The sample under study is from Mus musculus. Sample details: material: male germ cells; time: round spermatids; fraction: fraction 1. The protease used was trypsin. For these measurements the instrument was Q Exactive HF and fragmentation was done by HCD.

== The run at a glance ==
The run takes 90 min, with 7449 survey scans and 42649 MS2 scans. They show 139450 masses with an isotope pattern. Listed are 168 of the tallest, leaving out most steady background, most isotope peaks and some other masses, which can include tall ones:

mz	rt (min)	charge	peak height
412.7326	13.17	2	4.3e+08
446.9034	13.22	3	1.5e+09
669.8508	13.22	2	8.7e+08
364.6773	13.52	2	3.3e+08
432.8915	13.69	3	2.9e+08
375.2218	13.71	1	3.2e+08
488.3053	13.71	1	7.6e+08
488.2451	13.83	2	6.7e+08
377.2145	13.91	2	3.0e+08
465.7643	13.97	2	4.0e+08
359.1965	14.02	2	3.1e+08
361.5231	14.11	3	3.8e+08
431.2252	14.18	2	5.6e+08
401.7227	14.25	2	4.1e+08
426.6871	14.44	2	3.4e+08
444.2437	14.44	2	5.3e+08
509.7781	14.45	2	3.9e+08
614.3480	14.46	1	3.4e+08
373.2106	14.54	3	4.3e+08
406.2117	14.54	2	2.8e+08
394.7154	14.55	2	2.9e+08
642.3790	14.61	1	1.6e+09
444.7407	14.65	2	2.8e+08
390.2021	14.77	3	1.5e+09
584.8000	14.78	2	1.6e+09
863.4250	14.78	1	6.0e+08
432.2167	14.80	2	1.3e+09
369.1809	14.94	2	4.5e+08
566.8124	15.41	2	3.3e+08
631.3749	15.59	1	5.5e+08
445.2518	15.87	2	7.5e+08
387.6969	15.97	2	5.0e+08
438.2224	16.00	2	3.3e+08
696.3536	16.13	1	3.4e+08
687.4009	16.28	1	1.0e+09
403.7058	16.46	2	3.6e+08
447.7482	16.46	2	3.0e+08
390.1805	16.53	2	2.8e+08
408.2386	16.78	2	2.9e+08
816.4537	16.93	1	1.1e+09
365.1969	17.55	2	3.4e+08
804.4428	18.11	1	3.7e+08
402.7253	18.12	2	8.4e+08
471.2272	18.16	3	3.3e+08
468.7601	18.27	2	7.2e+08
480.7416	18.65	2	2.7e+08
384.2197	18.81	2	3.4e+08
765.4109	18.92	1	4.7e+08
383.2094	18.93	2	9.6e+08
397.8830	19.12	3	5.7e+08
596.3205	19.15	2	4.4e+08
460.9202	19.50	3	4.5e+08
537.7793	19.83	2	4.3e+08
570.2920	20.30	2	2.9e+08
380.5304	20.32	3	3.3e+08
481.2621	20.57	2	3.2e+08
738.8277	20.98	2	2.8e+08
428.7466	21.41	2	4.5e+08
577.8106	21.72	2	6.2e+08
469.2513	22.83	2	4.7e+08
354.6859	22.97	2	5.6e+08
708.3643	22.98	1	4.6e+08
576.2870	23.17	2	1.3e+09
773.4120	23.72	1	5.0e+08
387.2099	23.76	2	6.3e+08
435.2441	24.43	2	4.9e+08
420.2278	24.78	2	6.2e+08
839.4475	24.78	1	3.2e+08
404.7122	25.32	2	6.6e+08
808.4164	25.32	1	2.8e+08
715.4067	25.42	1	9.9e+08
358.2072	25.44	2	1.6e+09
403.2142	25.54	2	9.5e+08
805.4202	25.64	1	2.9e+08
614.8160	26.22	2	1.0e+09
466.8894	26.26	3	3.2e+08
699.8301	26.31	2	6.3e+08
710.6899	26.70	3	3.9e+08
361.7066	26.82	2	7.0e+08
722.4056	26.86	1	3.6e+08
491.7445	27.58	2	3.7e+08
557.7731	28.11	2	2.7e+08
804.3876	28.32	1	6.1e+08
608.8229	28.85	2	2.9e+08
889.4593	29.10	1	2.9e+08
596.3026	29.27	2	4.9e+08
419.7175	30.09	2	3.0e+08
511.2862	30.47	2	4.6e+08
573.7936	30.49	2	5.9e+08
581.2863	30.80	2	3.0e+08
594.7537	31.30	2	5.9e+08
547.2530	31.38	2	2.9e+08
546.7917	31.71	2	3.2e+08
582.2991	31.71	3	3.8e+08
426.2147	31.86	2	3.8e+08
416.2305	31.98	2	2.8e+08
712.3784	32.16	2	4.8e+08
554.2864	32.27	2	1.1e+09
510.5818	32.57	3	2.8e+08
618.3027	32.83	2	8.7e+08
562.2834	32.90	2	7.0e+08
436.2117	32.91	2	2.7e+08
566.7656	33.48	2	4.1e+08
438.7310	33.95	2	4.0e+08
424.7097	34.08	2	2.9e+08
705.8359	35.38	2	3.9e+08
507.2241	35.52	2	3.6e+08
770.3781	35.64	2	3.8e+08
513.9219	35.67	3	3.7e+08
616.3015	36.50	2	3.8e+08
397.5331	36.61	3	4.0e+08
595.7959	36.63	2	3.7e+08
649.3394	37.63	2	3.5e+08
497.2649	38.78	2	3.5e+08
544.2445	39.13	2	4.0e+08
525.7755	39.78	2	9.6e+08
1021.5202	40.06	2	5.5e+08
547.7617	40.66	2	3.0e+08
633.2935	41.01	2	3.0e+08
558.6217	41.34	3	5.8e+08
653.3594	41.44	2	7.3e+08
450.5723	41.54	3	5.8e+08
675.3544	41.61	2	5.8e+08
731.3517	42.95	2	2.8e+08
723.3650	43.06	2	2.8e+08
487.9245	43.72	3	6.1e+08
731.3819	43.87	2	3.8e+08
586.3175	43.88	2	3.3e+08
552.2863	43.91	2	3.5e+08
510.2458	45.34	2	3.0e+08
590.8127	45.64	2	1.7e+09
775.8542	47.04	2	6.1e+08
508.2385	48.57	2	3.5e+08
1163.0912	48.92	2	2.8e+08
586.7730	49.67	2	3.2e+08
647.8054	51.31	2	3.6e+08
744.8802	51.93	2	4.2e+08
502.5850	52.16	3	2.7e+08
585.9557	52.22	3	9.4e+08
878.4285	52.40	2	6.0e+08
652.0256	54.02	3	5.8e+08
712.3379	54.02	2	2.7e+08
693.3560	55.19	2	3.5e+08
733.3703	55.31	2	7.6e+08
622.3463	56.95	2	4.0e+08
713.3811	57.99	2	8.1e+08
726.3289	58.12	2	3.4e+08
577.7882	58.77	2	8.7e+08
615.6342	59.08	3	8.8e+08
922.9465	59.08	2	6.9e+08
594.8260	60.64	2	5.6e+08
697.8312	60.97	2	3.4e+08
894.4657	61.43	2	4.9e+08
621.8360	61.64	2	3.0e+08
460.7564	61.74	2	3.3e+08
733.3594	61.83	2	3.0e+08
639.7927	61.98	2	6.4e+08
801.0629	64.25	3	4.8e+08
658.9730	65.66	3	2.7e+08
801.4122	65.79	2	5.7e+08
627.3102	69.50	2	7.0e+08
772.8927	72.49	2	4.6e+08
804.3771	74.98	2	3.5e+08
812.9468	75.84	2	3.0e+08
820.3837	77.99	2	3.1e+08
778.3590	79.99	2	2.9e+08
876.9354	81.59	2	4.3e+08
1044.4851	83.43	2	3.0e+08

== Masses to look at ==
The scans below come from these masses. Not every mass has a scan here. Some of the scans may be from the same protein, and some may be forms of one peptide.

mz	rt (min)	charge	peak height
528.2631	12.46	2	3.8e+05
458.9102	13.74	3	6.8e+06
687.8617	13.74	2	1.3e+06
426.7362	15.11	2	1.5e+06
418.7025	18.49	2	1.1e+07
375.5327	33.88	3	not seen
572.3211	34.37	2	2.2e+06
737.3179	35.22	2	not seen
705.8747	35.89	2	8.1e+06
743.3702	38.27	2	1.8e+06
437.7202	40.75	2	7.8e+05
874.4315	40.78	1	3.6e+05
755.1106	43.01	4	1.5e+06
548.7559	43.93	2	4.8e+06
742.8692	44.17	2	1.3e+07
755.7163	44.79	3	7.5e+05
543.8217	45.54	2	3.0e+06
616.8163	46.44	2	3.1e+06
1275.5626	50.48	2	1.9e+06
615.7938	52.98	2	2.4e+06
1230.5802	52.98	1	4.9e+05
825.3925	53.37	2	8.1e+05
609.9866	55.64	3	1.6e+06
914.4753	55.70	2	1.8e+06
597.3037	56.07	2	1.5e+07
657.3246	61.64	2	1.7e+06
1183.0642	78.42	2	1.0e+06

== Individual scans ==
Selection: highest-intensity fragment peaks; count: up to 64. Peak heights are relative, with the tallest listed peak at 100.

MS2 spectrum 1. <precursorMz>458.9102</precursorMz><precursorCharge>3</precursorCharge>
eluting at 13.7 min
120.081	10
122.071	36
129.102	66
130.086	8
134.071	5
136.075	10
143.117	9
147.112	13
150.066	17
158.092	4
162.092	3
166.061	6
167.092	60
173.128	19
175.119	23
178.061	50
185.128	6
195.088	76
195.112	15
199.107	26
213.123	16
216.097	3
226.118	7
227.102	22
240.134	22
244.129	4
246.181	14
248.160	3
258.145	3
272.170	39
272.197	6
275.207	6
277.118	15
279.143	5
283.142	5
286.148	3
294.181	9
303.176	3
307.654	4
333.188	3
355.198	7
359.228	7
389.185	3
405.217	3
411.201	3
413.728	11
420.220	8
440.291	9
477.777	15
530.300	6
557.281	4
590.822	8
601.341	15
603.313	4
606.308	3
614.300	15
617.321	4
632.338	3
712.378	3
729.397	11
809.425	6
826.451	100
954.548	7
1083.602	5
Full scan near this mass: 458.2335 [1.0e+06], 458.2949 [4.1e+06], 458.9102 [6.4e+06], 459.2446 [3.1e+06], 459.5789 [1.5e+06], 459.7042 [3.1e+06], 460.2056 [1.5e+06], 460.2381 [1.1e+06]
Rank 1: GHPEKPQANLQR
Probability correct: 99%
Could also be: -
Protein: Epididymis-specific alpha-mannosidase (Man2b2, O54782)
Fragment ions:
* 826.45 = y7
* 195.09 = b2
* 167.09 = a2
* 175.12 = y1
* 601.34 = y5
* 477.78 = y8^2
* 413.73 = y7^2
* 729.40 = y6
* 590.82 = y10^2
* 954.55 = y8
* 355.20 = internal PEK
* 530.30 = y4
* 809.43 = y7-NH3
* 158.09 = y1-NH3
* 405.22 = y7-NH3^2
* 712.38 = y6-NH3
* 286.15 = y2-NH3
* 411.20 = internal PQAN
* 303.18 = y2

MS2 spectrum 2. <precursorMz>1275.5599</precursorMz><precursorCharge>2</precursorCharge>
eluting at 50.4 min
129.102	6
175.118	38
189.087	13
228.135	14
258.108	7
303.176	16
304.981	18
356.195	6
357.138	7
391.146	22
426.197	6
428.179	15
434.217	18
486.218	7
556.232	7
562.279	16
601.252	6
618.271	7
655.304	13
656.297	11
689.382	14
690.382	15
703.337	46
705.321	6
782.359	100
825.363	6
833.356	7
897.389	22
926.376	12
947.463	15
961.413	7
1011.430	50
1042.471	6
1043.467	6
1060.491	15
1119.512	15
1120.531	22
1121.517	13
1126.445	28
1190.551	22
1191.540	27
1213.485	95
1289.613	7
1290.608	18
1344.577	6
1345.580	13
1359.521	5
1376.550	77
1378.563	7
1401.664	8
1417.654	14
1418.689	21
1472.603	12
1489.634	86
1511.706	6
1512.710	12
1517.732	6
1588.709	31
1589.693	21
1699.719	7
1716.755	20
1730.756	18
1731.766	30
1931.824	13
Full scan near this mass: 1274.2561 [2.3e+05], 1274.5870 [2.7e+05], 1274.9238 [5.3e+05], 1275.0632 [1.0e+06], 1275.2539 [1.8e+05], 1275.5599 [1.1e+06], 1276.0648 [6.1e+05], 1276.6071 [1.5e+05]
Rank 1: TSSDLNSQQVLYSDNN[Deamidated]GYQMQR picked at isotope +1
Probability correct: 90%
Could also be: -
Protein: Epididymis-specific alpha-mannosidase (Man2b2, O54782)
Fragment ions:
* 782.36 = y6
* 1213.49 = y10
* 1489.63 = y12
* 1376.55 = y11
* 1011.43 = y8
* 175.12 = y1
* 1588.71 = y13
* 1126.45 = y9
* 391.15 = b4
* 897.39 = y7
* 1716.76 = y14
* 434.22 = y3
* 562.28 = y4
* 303.18 = y2
* 1060.49 = b10
* 228.14 = internal LN
* 1931.82 = y16
* 189.09 = b2
* 1472.60 = y12-NH3
* 961.41 = b9
* 1699.72 = y14-NH3
* 258.11 = b3-H2O
* 486.22 = b5-H2O
* 833.36 = b8
* 618.27 = b6
* 356.20 = internal QQV
* 1043.47 = b10-NH3
* 1042.47 = b10-H2O
* 601.25 = b6-NH3
* 1359.52 = y11-NH3

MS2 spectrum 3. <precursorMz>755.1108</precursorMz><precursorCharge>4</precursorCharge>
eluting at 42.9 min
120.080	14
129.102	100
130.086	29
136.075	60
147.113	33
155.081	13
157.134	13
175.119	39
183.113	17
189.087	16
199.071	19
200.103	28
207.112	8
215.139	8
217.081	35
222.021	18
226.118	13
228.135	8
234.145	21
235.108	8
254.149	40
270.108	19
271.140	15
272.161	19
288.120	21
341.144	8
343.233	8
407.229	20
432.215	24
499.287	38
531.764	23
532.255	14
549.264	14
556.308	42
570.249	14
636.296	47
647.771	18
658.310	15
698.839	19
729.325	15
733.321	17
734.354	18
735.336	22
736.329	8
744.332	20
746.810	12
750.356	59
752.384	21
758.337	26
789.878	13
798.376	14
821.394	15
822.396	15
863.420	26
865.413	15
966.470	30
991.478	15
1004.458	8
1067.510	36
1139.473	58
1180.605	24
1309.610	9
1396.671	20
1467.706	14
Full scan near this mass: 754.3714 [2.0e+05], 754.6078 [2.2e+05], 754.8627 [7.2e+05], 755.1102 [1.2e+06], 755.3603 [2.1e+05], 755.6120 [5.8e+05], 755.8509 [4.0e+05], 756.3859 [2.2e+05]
Rank 1: KYEQSNLQAASEAQASELTTN[Deamidated]GHGPPASK picked at isotope +2
Probability correct: 90%
Could also be: -
Protein: DNA polymerase delta subunit 3 (Pold3, Q9EQ28)
Fragment ions:
* 129.10 = y1-H2O
* 136.08 = imm Y
* 636.30 = b5
* 556.31 = y6
* 499.29 = y5
* 1067.51 = y11
* 217.08 = internal SE
* 147.11 = y1
* 966.47 = y10
* 130.09 = y1-NH3
* 200.10 = internal QA
* 863.42 = b7
* 1180.61 = y12
* 432.22 = b7^2
* 531.76 = b9^2
* 288.12 = internal ASE
* 234.15 = y2
* 1396.67 = y14
* 698.84 = y14^2
* 199.07 = internal SE-H2O
* 270.11 = internal ASE-H2O
* 734.35 = y15^2
* 733.32 = b6-NH3
* 189.09 = internal SE-CO
* 991.48 = b8
* 865.41 = y9
* 271.14 = internal QAA
* 1467.71 = y15
* 549.26 = b4
* 798.38 = y16^2
* 155.08 = internal GP
* 789.88 = y16-NH3^2
* 1004.46 = y21-NH3^2
* 215.14 = internal LT
* 228.14 = internal NL

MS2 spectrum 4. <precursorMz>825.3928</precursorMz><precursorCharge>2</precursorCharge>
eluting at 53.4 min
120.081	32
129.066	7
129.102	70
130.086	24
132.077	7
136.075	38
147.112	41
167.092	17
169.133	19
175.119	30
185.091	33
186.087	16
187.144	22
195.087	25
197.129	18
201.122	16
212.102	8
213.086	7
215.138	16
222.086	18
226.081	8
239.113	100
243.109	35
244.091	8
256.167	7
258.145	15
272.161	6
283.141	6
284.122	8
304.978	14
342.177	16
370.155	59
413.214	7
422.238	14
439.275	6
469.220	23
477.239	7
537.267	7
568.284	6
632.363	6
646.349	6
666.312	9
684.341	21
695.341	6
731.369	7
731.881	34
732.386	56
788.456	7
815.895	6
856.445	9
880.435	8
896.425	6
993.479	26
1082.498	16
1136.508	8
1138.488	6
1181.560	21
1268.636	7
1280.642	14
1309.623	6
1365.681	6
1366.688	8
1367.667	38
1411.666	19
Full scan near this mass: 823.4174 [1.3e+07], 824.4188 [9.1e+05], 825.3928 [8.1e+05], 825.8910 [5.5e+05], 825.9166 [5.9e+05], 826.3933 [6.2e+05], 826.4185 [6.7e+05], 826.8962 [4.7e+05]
Rank 1: THMVVSN[Deamidated]TLEDFQK
Probability correct: 95%
Could also be: -
Protein: Bifunctional glutamate/proline--tRNA ligase (Eprs1, Q8CGC7)
Fragment ions:
* 239.11 = b2
* 129.10 = y1-H2O
* 370.16 = b3
* 147.11 = y1
* 120.08 = imm F
* 130.09 = y1-NH3
* 469.22 = b4
* 1181.56 = y10
* 1411.67 = y12
* 1082.50 = y9
* 258.15 = y2-NH3
* 422.24 = y3
* 1280.64 = y11
* 666.31 = y5
* 880.44 = y7
* 537.27 = y4
* 568.28 = b5

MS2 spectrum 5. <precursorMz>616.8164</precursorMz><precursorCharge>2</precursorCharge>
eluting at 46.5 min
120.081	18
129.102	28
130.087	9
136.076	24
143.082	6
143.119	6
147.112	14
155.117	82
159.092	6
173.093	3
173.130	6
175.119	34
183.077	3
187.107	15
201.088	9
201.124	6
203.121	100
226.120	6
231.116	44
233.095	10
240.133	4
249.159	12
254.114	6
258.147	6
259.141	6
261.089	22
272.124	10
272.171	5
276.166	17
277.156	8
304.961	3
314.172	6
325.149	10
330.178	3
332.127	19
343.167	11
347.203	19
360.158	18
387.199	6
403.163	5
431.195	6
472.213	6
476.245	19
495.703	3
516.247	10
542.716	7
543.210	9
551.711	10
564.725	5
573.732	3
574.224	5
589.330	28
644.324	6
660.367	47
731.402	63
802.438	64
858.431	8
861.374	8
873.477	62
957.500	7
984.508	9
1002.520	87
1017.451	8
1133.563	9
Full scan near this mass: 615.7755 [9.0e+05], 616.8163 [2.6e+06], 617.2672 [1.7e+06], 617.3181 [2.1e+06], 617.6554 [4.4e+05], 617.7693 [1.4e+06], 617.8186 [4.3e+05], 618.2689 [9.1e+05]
Rank 1: VMEAAAALEATR
Probability correct: 99%
Could also be: -
Protein: Transmembrane protein 191 (Tmem191, Q9JJB1)
Fragment ions:
* 203.12 = a2
* 1002.52 = y10
* 802.44 = y8
* 731.40 = y7
* 873.48 = y9
* 660.37 = y6
* 231.12 = b2
* 175.12 = y1
* 589.33 = y5
* 261.09 = internal ME
* 332.13 = internal MEA
* 476.25 = y4
* 347.20 = y3
* 360.16 = b3
* 276.17 = y2
* 272.12 = internal EAA
* 233.10 = internal ME-CO
* 984.51 = y10-H2O
* 1133.56 = y11
* 201.09 = internal EA
* 314.17 = internal ALE
* 259.14 = y2-NH3
* 254.11 = internal EAA-H2O
* 431.20 = b4
* 143.08 = internal AA
* 403.16 = internal MEAA
* 173.09 = internal AT
* 183.08 = internal EA-H2O
* 330.18 = y3-NH3

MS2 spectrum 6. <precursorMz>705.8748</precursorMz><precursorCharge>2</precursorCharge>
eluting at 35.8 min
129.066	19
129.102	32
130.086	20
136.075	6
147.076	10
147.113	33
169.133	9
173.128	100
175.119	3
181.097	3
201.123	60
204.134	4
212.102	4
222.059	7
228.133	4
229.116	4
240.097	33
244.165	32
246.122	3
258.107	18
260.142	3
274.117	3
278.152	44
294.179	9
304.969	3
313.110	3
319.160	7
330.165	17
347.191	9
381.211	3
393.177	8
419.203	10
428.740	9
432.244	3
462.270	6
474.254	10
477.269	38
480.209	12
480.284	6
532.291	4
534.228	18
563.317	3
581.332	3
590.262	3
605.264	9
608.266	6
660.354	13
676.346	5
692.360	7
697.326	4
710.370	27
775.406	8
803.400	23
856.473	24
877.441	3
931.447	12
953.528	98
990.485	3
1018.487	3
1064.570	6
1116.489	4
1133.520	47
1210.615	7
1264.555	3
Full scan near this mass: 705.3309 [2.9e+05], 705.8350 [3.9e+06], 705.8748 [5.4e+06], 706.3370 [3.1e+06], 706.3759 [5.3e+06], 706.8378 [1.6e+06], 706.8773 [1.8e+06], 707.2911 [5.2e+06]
Rank 1: TVEQPPVSVTEPK
Probability correct: 99%
Could also be: -
Protein: DNA polymerase delta subunit 3 (Pold3, Q9EQ28)
Fragment ions:
* 173.13 = a2
* 953.53 = y9
* 201.12 = b2
* 477.27 = y9^2
* 147.11 = y1
* 240.10 = internal EQ-H2O
* 244.17 = y2
* 129.10 = y1-H2O
* 856.47 = y8
* 130.09 = y1-NH3
* 258.11 = internal EQ
* 330.17 = b3
* 660.35 = y6
* 474.25 = y4
* 428.74 = y8^2
* 294.18 = internal PPV
* 480.28 = internal PPVSV
* 229.12 = internal VE
* 532.29 = y10-H2O^2
* 381.21 = internal PPVS
* 581.33 = internal PPVSVT
Likely interfering peptide: RFDDAVVQSDMK, 2+, precursor 705.83. Ions: y2 278.15, y3 393.18, b3 419.20, y4 480.21, b4 534.23, b5 605.26, y5 608.27, b7 803.40, y8 877.44, b9 1018.49, b10 1133.52, b11 1264.56

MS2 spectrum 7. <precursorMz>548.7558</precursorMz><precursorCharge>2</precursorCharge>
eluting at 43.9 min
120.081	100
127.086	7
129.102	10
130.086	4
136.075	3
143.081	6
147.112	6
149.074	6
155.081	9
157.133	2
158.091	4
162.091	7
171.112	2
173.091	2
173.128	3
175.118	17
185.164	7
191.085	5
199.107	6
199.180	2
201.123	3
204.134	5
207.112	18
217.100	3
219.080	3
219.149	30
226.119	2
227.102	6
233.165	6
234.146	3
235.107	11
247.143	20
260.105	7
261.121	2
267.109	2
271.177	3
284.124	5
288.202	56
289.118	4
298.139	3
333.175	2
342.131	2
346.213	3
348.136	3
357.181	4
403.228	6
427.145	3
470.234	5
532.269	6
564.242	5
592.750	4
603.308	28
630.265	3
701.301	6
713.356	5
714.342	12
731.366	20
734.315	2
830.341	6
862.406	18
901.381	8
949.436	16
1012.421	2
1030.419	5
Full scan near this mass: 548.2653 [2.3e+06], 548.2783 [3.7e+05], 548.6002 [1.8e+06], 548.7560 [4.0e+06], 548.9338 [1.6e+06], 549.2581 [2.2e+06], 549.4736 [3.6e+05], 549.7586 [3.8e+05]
Rank 1: FSMQAEDLR
Probability correct: 99%
Could also be: -
Protein: Transmembrane protein 191 (Tmem191, Q9JJB1)
Fragment ions:
* 120.08 = imm F
* 288.20 = y2
* 603.31 = y5
* 731.37 = y6
* 207.11 = a2
* 862.41 = y7
* 175.12 = y1
* 949.44 = y8
* 714.34 = y6-NH3
* 235.11 = b2
* 260.11 = internal MQ
* 403.23 = y3
* 532.27 = y4
* 191.09 = internal SM-CO
* 713.36 = y6-H2O
* 158.09 = y1-NH3
* 357.18 = y6-H2O^2
* 348.14 = b3-H2O
* 219.08 = internal SM
* 271.18 = y2-NH3

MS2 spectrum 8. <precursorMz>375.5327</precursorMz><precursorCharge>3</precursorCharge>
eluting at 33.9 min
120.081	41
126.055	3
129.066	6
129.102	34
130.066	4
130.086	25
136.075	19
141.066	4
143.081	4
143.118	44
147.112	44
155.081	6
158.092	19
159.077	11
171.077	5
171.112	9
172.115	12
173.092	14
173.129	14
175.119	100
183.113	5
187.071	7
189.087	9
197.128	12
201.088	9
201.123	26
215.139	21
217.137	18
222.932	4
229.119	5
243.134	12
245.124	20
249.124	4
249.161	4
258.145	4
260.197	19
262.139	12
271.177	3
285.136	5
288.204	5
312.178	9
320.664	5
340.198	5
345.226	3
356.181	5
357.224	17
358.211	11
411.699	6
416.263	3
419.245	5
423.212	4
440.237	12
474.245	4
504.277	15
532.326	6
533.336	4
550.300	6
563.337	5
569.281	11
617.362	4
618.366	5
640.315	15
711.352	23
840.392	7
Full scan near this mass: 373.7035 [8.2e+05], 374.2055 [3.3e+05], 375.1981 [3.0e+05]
Rank 1: GLLEAAEQHR picked at isotope +1
Probability correct: 99%
Could also be: -
Protein: Transmembrane protein 191 (Tmem191, Q9JJB1)
Fragment ions:
* 175.12 = y1
* 143.12 = a2
* 711.35 = y6
* 158.09 = y1-NH3
* 640.32 = y5
* 440.24 = y3
* 569.28 = y4
* 312.18 = y2
* 171.11 = b2
* 840.39 = y7
* 411.70 = y7-H2O^2
* 356.18 = y6^2
* 320.66 = y5^2
* 423.21 = y3-NH3

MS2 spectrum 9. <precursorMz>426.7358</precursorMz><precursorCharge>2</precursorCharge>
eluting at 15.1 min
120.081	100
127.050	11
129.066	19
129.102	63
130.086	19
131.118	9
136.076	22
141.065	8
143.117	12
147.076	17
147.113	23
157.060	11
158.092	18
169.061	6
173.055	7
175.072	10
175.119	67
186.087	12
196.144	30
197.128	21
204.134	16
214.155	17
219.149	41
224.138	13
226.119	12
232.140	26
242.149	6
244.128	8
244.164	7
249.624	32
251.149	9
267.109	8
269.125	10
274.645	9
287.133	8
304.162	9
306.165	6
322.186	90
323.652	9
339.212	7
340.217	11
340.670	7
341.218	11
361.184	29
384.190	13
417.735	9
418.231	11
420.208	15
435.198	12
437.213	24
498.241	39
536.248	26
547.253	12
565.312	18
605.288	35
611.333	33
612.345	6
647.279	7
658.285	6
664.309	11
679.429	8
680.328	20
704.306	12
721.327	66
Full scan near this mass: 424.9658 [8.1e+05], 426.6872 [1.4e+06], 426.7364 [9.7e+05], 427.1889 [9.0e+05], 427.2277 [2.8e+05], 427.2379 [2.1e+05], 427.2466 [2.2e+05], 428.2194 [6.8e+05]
Rank 1: QLLHEGR
Probability correct: 99%
Could also be: -
Protein: Epididymis-specific alpha-mannosidase (Man2b2, O54782)
Fragment ions:
* 175.12 = y1
* 498.24 = y4
* 249.62 = y4^2
* 361.18 = y3
* 232.14 = y2
* 437.21 = internal LHEG
* 158.09 = y1-NH3
* 214.16 = a2
* 224.14 = b2-H2O
* 417.74 = precursor-H2O^2
* 242.15 = b2
* 306.17 = y5^2
Likely interfering peptide: MGQTMER, 2+, precursor 426.69. Ions: y2 304.16, y3 435.20, y4 536.25, y5 664.31, y6 721.33

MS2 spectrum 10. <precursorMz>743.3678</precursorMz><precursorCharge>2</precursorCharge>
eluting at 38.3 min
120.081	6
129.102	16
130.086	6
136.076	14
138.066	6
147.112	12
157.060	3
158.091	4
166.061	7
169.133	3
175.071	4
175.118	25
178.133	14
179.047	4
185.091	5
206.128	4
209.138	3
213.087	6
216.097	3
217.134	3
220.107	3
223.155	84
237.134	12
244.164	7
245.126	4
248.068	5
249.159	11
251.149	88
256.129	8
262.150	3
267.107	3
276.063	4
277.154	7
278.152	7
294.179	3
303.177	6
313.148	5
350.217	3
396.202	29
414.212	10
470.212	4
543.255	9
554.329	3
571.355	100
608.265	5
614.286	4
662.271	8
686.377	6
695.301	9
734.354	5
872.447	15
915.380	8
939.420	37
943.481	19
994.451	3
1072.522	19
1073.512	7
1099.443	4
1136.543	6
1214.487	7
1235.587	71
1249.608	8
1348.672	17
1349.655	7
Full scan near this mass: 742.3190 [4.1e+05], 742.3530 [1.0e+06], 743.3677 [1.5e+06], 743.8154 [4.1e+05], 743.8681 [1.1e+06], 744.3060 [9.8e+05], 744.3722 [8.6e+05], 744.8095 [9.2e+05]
Rank 1: HLYEAGEDPVLSR
Probability correct: 99%
Could also be: -
Protein: Epididymis-specific alpha-mannosidase (Man2b2, O54782)
Fragment ions:
* 571.36 = y5
* 251.15 = b2
* 223.16 = a2
* 1235.59 = y11
* 396.20 = b3-H2O
* 175.12 = y1
* 1072.52 = y10
* 943.48 = y9
* 1348.67 = y12
* 872.45 = y8
* 136.08 = imm Y
* 249.16 = internal LY-CO
* 414.21 = b3
* 543.26 = b4
* 915.38 = b8
* 277.15 = internal LY
* 686.38 = y6
* 213.09 = internal DP
* 185.09 = internal DP-CO
* 614.29 = b5
* 245.13 = y2-NH3
* 158.09 = y1-NH3
* 262.15 = y2
* 554.33 = y5-NH3

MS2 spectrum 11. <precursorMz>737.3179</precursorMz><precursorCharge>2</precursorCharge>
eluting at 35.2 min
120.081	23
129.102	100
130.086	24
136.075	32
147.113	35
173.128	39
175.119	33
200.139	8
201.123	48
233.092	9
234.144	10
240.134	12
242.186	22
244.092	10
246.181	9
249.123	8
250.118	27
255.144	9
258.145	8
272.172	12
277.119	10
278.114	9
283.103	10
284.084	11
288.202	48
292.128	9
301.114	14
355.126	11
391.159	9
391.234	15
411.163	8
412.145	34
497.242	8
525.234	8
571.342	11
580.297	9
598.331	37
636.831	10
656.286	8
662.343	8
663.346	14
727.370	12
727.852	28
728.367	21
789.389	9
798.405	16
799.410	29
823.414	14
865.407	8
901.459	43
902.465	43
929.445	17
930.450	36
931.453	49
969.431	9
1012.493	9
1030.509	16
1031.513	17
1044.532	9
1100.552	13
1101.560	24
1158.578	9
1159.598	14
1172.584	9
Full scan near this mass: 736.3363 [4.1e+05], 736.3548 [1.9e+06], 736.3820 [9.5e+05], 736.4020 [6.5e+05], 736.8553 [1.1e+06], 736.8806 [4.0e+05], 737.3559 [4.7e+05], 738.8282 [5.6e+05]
Rank 1: NYNTDGSESNPFK picked at isotope +1
Probability correct: 45%
Could also be: something else, 55%
Protein: Coiled-coil domain-containing protein 73 (Ccdc73, Q8CDM4), if the peptide is right
Fragment ions:
* 129.10 = y1-H2O
* 147.11 = y1
* 136.08 = imm Y
* 250.12 = a2
* 130.09 = y1-NH3
* 120.08 = imm F
* 391.23 = y3
* 278.11 = b2
* 865.41 = y8

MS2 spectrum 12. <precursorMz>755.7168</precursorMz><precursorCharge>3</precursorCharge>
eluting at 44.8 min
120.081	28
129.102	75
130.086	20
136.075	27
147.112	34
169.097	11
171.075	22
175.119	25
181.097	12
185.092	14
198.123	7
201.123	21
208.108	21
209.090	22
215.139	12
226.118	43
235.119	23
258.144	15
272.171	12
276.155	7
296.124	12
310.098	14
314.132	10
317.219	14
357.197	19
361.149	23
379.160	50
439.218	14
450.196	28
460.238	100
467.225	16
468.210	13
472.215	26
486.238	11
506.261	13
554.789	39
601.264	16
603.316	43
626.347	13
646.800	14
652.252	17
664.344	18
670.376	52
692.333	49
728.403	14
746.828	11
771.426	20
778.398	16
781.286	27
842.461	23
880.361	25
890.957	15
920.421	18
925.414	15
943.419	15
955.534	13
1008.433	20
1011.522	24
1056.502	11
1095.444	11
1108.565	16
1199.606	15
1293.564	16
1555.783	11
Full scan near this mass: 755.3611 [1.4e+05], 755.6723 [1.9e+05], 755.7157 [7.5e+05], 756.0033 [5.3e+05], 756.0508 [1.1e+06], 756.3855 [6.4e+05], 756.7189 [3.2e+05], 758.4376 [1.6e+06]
Rank 1: QPSTAPQPMKEDIATPLPSEK
Probability correct: 99%
Could also be: -
Protein: Bridge-like lipid transfer protein family member 1 (Bltp1, A2AAE1)
Fragment ions:
* 460.24 = y4
* 129.10 = y1-H2O
* 670.38 = y6
* 692.33 = b7-H2O
* 226.12 = b2
* 147.11 = y1
* 1011.52 = y19-H2O^2
* 842.46 = y8
* 209.09 = b2-NH3
* 208.11 = b2-H2O
* 130.09 = y1-NH3
* 771.43 = y7
* 920.42 = b9-H2O
* 601.26 = internal PMKED
* 1293.56 = b12-NH3
* 467.23 = b5-H2O
* 778.40 = y14^2
* 1199.61 = y11
* 258.14 = y2-H2O
* 890.96 = y16^2
* 646.80 = b12-H2O^2
* 185.09 = internal PS
* 955.53 = y9
* 468.21 = b5-NH3
* 296.12 = b3-NH3
* 169.10 = internal AP
* 1555.78 = y14
* 486.24 = internal PMKE
* 314.13 = internal PSE
* 276.16 = y2
* 198.12 = a2

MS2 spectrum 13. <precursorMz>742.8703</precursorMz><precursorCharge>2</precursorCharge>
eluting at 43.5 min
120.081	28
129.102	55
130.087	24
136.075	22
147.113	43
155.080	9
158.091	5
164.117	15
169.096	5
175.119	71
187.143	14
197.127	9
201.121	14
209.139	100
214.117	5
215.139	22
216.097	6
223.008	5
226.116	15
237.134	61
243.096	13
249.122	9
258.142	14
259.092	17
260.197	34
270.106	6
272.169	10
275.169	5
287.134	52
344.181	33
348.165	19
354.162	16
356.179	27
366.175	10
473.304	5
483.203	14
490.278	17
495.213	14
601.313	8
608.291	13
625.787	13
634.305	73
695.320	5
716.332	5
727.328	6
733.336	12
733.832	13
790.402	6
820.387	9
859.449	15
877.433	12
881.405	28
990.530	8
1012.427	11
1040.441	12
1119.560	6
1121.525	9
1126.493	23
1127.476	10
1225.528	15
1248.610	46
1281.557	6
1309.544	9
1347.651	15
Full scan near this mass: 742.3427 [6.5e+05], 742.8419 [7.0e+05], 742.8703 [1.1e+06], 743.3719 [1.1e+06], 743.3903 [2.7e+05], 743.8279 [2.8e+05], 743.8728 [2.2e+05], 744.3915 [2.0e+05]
Rank 1: HVEELSGEMNVIK
Probability correct: 99%
Could also be: -
Protein: Coiled-coil domain-containing protein 73 (Ccdc73, Q8CDM4)
Fragment ions:
* 209.14 = a2
* 237.13 = b2
* 129.10 = y1-H2O
* 1248.61 = y11
* 147.11 = y1
* 260.20 = y2
* 881.41 = b8
* 130.09 = y1-NH3
* 1126.49 = b10
* 348.17 = b6^2
* 1347.65 = y12
* 1225.53 = b11
* 859.45 = y8-H2O
* 258.14 = internal LSG
* 495.21 = b4
* 608.29 = b5
* 877.43 = y8
* 1012.43 = b9
* 366.18 = b3
* 990.53 = y9
* 790.40 = y7
* 1119.56 = y10
* 473.30 = y4
* 695.32 = b6

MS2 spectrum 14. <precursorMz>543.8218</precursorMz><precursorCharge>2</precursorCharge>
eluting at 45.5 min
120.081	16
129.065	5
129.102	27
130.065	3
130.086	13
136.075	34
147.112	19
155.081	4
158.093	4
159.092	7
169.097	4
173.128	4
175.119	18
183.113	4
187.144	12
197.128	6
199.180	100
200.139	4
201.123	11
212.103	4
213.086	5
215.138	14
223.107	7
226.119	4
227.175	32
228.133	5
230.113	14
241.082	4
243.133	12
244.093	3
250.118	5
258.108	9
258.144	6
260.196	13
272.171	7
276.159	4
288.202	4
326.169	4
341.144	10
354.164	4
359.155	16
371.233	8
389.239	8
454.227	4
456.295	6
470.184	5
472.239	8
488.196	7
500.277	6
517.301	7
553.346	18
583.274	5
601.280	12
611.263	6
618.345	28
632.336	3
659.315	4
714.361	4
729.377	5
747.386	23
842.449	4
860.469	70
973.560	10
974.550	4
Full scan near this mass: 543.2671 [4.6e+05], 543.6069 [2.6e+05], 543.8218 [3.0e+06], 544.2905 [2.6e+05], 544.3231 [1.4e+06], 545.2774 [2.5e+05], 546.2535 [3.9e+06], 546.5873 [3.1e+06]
Rank 1: IILETQELK
Probability correct: 99%
Could also be: -
Protein: Coiled-coil domain-containing protein 73 (Ccdc73, Q8CDM4)
Fragment ions:
* 199.18 = a2
* 860.47 = y7
* 227.18 = b2
* 618.35 = y5
* 129.10 = y1-H2O
* 747.39 = y6
* 147.11 = y1
* 359.16 = internal ETQ
* 215.14 = internal LE-CO
* 230.11 = internal TQ
* 260.20 = y2
* 130.09 = y1-NH3
* 243.13 = internal LE
* 973.56 = y8
* 341.14 = internal ETQ-H2O
* 258.11 = internal QE
* 389.24 = y3
* 472.24 = internal LETQ
* 488.20 = internal ETQE
* 517.30 = y4
* 729.38 = y6-H2O
* 212.10 = internal TQ-H2O

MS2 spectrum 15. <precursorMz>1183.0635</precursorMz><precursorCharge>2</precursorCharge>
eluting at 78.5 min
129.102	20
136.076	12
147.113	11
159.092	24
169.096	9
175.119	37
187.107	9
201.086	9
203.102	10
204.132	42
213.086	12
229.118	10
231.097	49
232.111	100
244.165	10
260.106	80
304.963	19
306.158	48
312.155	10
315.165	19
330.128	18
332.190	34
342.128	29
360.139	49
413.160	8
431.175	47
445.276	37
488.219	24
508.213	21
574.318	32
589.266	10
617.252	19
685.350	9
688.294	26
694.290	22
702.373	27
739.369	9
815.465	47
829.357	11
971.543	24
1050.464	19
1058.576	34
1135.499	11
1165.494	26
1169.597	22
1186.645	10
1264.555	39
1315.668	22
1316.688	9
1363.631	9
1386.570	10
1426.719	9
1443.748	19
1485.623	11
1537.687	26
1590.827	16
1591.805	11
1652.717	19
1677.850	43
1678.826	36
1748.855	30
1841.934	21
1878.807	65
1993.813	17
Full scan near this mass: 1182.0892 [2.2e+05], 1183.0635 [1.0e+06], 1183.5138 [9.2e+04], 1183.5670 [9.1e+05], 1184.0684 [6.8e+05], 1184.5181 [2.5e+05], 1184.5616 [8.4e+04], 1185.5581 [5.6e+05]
Rank 1: TEEAWASFQEQSGVLQELQGK
Probability correct: 99%
Could also be: -
Protein: Transmembrane protein 191 (Tmem191, Q9JJB1)
Fragment ions:
* 231.10 = b2
* 360.14 = b3
* 815.47 = y7
* 431.18 = b4
* 1677.85 = y15
* 204.13 = y2
* 445.28 = y4
* 332.19 = y3
* 1058.58 = y10
* 574.32 = y5
* 1748.86 = y16
* 342.13 = b3-H2O
* 702.37 = y6
* 688.29 = b6
* 159.09 = imm W
* 971.54 = y9
* 1169.60 = y11-NH3
* 1315.67 = y12
* 129.10 = y1-H2O
* 1050.46 = b9
* 617.25 = b5
* 315.17 = y3-NH3
* 1443.75 = y13
* 330.13 = internal EEA
* 1590.83 = y14
* 213.09 = b2-H2O
* 147.11 = y1
* 203.10 = a2
* 1186.65 = y11
* 1426.72 = y13-NH3
* 187.11 = y2-NH3
* 201.09 = internal EA
* 685.35 = y6-NH3
* 413.16 = b4-H2O

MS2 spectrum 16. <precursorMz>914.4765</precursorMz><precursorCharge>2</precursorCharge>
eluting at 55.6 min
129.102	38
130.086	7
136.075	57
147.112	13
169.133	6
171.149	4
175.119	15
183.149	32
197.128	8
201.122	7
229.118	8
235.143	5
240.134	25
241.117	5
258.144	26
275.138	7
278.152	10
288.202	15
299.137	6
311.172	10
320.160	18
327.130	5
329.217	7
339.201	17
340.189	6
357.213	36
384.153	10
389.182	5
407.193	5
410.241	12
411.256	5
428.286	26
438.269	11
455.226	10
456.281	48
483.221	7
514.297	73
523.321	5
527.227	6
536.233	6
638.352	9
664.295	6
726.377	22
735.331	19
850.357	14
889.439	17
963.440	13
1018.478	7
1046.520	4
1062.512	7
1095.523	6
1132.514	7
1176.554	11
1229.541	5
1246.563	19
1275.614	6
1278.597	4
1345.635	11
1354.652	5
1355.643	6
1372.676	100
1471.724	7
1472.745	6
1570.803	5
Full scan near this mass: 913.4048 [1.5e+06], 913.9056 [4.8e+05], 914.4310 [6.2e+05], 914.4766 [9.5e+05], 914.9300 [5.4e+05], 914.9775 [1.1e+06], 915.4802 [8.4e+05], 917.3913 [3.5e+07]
Rank 1: KEVVPVNVLDAQEEMK
Probability correct: 99%
Could also be: -
Protein: Bifunctional glutamate/proline--tRNA ligase (Eprs1, Q8CGC7)
Fragment ions:
* 1372.68 = y12
* 456.28 = b4
* 129.10 = y1-H2O
* 357.21 = b3
* 258.14 = b2
* 428.29 = a4
* 240.13 = b2-H2O
* 735.33 = y6
* 339.20 = b3-H2O
* 850.36 = y7
* 147.11 = y1
* 963.44 = y8
* 410.24 = internal VPVN
* 438.27 = b4-H2O
* 1176.55 = y10
* 278.15 = y2
* 311.17 = internal PVN
* 638.35 = b12-NH3^2
* 229.12 = internal EV
* 197.13 = internal VP
* 1471.72 = y13
* 1062.51 = y9
* 201.12 = internal EV-CO
* 130.09 = y1-NH3
* 329.22 = a3
* 664.30 = y5
* 1355.64 = y12-NH3
* 340.19 = b3-NH3
* 1275.61 = y11
* 169.13 = internal VP-CO
* 536.23 = y4
* 1354.65 = y12-H2O
* 241.12 = b2-NH3
* 1570.80 = y14
* 523.32 = internal PVNVL
* 407.19 = y3
* 389.18 = y3-H2O
Likely interfering peptide: VGYYVNNEYPDPELR, 2+, precursor 914.43. Ions: y1 175.12, y2 288.20, b3 320.16, b4 483.22, y4 514.30, y6 726.38, y7 889.44, y8 1018.48, y10 1246.56, y11 1345.64

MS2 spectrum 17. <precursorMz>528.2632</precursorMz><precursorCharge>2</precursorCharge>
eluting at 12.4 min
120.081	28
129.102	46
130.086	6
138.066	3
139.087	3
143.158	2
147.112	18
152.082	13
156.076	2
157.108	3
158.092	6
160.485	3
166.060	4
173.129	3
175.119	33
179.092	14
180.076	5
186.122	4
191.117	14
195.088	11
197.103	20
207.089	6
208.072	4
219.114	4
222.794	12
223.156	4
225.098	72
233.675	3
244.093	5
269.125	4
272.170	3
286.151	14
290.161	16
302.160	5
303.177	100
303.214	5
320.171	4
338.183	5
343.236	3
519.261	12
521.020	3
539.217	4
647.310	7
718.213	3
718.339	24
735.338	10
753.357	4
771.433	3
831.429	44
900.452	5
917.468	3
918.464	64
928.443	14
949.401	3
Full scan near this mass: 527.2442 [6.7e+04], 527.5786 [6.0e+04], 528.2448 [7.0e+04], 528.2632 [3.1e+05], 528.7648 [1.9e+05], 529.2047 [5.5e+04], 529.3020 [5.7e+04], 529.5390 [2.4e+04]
Rank 1: HSLATQN[Deamidated]QR
Probability correct: 99%
Could also be: -
Protein: Integrator complex subunit 14 (Ints14, Q8R3P6)
Fragment ions:
* 303.18 = y2
* 225.10 = b2
* 918.46 = y8
* 831.43 = y7
* 175.12 = y1
* 718.34 = y6
* 197.10 = a2
* 286.15 = y2-NH3
* 519.26 = precursor-H2O^2
* 735.34 = b7-H2O
* 647.31 = y5
* 158.09 = y1-NH3
* 207.09 = b2-H2O
* 244.09 = internal QN[Deamidated]
* 338.18 = b3
* 900.45 = y8-H2O
* 753.36 = b7
* 320.17 = b3-H2O
* 157.11 = y1-H2O

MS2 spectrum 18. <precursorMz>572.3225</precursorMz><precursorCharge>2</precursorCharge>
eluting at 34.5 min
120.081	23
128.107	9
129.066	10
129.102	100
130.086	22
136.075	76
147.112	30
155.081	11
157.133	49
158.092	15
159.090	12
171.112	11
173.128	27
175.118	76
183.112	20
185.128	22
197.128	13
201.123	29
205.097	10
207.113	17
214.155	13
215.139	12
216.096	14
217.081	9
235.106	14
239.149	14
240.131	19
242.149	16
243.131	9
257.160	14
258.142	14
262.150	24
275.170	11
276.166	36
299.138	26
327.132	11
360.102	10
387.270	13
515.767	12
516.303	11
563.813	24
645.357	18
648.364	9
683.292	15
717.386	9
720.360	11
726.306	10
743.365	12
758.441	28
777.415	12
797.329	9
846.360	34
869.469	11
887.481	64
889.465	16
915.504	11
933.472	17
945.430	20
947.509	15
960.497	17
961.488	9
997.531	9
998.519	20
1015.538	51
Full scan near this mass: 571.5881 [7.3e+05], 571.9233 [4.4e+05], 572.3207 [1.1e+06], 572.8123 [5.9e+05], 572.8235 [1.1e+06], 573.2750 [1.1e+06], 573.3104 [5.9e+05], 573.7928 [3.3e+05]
Rank 1: KQELEELVR
Probability correct: 99%
Could also be: -
Protein: Transmembrane protein 191 (Tmem191, Q9JJB1)
Fragment ions:
* 175.12 = y1
* 887.48 = y7
* 1015.54 = y8
* 758.44 = y6
* 563.81 = precursor-NH3^2
* 998.52 = y8-NH3
* 240.13 = b2-NH3
* 645.36 = y5
* 158.09 = y1-NH3
* 257.16 = b2
* 239.15 = b2-H2O
* 387.27 = y3
* 869.47 = y7-H2O
* 997.53 = y8-H2O

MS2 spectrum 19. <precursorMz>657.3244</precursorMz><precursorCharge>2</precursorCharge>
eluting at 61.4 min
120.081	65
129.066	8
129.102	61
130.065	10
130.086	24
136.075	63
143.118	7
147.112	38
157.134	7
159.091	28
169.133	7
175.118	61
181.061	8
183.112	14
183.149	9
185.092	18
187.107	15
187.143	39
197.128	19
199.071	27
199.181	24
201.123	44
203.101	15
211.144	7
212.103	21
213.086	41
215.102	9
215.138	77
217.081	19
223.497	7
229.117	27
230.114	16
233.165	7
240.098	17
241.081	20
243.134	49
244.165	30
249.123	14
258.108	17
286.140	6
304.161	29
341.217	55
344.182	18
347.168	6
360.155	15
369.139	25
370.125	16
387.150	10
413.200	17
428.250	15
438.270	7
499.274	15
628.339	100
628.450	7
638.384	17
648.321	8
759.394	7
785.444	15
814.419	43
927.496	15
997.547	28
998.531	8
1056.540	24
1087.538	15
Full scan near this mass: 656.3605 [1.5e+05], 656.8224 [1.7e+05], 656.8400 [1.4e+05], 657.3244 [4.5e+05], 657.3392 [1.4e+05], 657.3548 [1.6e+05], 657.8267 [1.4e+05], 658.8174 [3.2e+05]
Rank 1: QEEIWPALGDR
Probability correct: 99%
Could also be: -
Protein: Huntingtin (Htt, P42859)
Fragment ions:
* 628.34 = y6
* 175.12 = y1
* 814.42 = y7
* 159.09 = imm W
* 369.14 = b3-H2O
* 1056.54 = y9
* 241.08 = b2-NH3
* 240.10 = b2-H2O
* 258.11 = b2
* 370.13 = b3-NH3
* 230.11 = a2
* 927.50 = y8
* 387.15 = b3
* 648.32 = precursor-H2O^2
* 347.17 = y3
* 286.14 = internal LGD

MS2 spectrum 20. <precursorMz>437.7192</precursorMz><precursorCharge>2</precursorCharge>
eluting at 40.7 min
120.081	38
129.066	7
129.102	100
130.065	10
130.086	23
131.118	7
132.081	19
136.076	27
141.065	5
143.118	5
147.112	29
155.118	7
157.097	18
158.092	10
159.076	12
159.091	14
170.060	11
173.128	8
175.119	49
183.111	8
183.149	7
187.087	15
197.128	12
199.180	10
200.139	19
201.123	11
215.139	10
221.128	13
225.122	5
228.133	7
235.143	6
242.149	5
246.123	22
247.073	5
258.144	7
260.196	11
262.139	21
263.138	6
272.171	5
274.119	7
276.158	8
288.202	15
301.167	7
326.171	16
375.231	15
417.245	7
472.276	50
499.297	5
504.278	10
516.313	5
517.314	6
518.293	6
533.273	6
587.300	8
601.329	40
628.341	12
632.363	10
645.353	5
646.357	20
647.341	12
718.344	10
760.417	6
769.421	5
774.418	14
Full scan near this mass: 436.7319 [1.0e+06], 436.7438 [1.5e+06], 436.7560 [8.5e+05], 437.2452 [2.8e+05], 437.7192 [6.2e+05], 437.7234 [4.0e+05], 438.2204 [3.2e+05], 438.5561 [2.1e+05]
Rank 1: GVMDPLDK
Probability correct: 98%
Could also be: -
Protein: Bridge-like lipid transfer protein family member 1 (Bltp1, A2AAE1)
Fragment ions:
* 129.10 = a2
* 472.28 = y4
* 147.11 = y1
* 130.09 = y1-NH3
* 262.14 = y2
* 157.10 = b2
* 326.17 = internal DPL
* 718.34 = y6
* 587.30 = y5

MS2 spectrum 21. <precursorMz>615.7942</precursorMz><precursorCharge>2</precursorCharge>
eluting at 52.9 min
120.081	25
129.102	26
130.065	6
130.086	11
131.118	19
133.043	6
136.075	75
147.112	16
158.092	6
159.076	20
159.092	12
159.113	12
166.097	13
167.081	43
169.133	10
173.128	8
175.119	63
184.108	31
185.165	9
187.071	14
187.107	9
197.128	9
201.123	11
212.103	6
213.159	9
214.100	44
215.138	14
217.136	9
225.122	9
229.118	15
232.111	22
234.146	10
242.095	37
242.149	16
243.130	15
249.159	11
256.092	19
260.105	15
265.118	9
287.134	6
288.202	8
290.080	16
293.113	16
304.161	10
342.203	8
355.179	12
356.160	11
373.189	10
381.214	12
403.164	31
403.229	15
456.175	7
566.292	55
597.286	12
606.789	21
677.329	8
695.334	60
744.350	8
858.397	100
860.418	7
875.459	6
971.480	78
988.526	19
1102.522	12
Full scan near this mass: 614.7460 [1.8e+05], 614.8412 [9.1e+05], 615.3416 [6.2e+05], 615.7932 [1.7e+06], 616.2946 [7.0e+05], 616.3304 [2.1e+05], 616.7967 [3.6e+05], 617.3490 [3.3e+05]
Rank 1: QMLYEYVER
Probability correct: 99%
Could also be: -
Protein: DNA polymerase delta subunit 3 (Pold3, Q9EQ28)
Fragment ions:
* 858.40 = y6
* 971.48 = y7
* 136.08 = imm Y
* 175.12 = y1
* 695.33 = y5
* 566.29 = y4
* 242.10 = b2-H2O
* 232.11 = a2
* 606.79 = precursor-H2O^2
* 293.11 = internal YE
* 260.11 = b2
* 229.12 = internal VE
* 403.23 = y3
* 1102.52 = y8
* 355.18 = b3-H2O
* 356.16 = b3-NH3
* 201.12 = internal VE-CO
* 373.19 = b3
* 304.16 = y2
* 265.12 = internal YE-CO
* 677.33 = y5-H2O
* 456.18 = internal YEY
* 158.09 = y1-NH3
* 287.13 = y2-NH3

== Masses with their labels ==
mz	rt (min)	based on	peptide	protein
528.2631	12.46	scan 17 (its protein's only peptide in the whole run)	HSLATQN[Deamidated]QR	Ints14 (rests on one peptide)
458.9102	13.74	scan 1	GHPEKPQANLQR	Man2b2
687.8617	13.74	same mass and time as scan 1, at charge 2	GHPEKPQANLQR	Man2b2
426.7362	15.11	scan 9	QLLHEGR	Man2b2
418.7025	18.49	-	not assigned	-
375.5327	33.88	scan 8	GLLEAAEQHR picked at isotope +1	Tmem191
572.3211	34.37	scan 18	KQELEELVR	Tmem191
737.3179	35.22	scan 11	NYNTDGSESNPFK picked at isotope +1 (only a guess)	Ccdc73, if the peptide is right
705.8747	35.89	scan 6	TVEQPPVSVTEPK	Pold3
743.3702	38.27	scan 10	HLYEAGEDPVLSR	Man2b2
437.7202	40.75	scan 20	GVMDPLDK	Bltp1
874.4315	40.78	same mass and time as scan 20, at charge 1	GVMDPLDK	Bltp1
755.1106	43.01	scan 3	KYEQSNLQAASEAQASELTTN[Deamidated]GHGPPASK picked at isotope +2	Pold3
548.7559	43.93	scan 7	FSMQAEDLR	Tmem191
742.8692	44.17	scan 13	HVEELSGEMNVIK	Ccdc73
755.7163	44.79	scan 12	QPSTAPQPMKEDIATPLPSEK	Bltp1
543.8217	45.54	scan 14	IILETQELK	Ccdc73
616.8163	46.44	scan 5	VMEAAAALEATR	Tmem191
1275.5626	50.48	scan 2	TSSDLNSQQVLYSDNN[Deamidated]GYQMQR picked at isotope +1	Man2b2
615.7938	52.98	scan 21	QMLYEYVER	Pold3
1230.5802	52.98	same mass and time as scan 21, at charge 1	QMLYEYVER	Pold3
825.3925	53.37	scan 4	THMVVSN[Deamidated]TLEDFQK	Eprs1
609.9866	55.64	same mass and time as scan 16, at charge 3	KEVVPVNVLDAQEEMK	Eprs1
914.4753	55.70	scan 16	KEVVPVNVLDAQEEMK	Eprs1
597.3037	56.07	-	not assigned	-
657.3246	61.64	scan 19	QEEIWPALGDR	Htt
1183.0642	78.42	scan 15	TEEAWASFQEQSGVLQELQGK	Tmem191

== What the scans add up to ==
- Scans 1, 2, 9 and 10: 4 peptides of Epididymis-specific alpha-mannosidase (Man2b2, O54782). These scans cover residues 98-104, 729-750, 911-922 and 929-941 of its 1018 residues.
- Scans 3, 6 and 21: 3 peptides of DNA polymerase delta subunit 3 (Pold3, Q9EQ28). These scans cover residues 39-47, 153-181 and 260-272 of its 462 residues.
- Scans 4 and 16: 2 peptides of Bifunctional glutamate/proline--tRNA ligase (Eprs1, Q8CGC7). These scans cover residues 513-528 and 1422-1435 of its 1512 residues.
- Scans 5, 7, 8, 15 and 18: 5 peptides of Transmembrane protein 191 (Tmem191, Q9JJB1). These scans cover residues 22-30, 81-90, 146-154 and 160-192 of its 302 residues.
- Scans 12 and 20: 2 peptides of Bridge-like lipid transfer protein family member 1 (Bltp1, A2AAE1). These scans cover residues 2929-2949 and 4971-4978 of its 5005 residues.
- Scans 13 and 14: 2 peptides of Coiled-coil domain-containing protein 73 (Ccdc73, Q8CDM4). These scans cover residues 59-67 and 351-363 of its 1066 residues. Scan 11 may belong here too.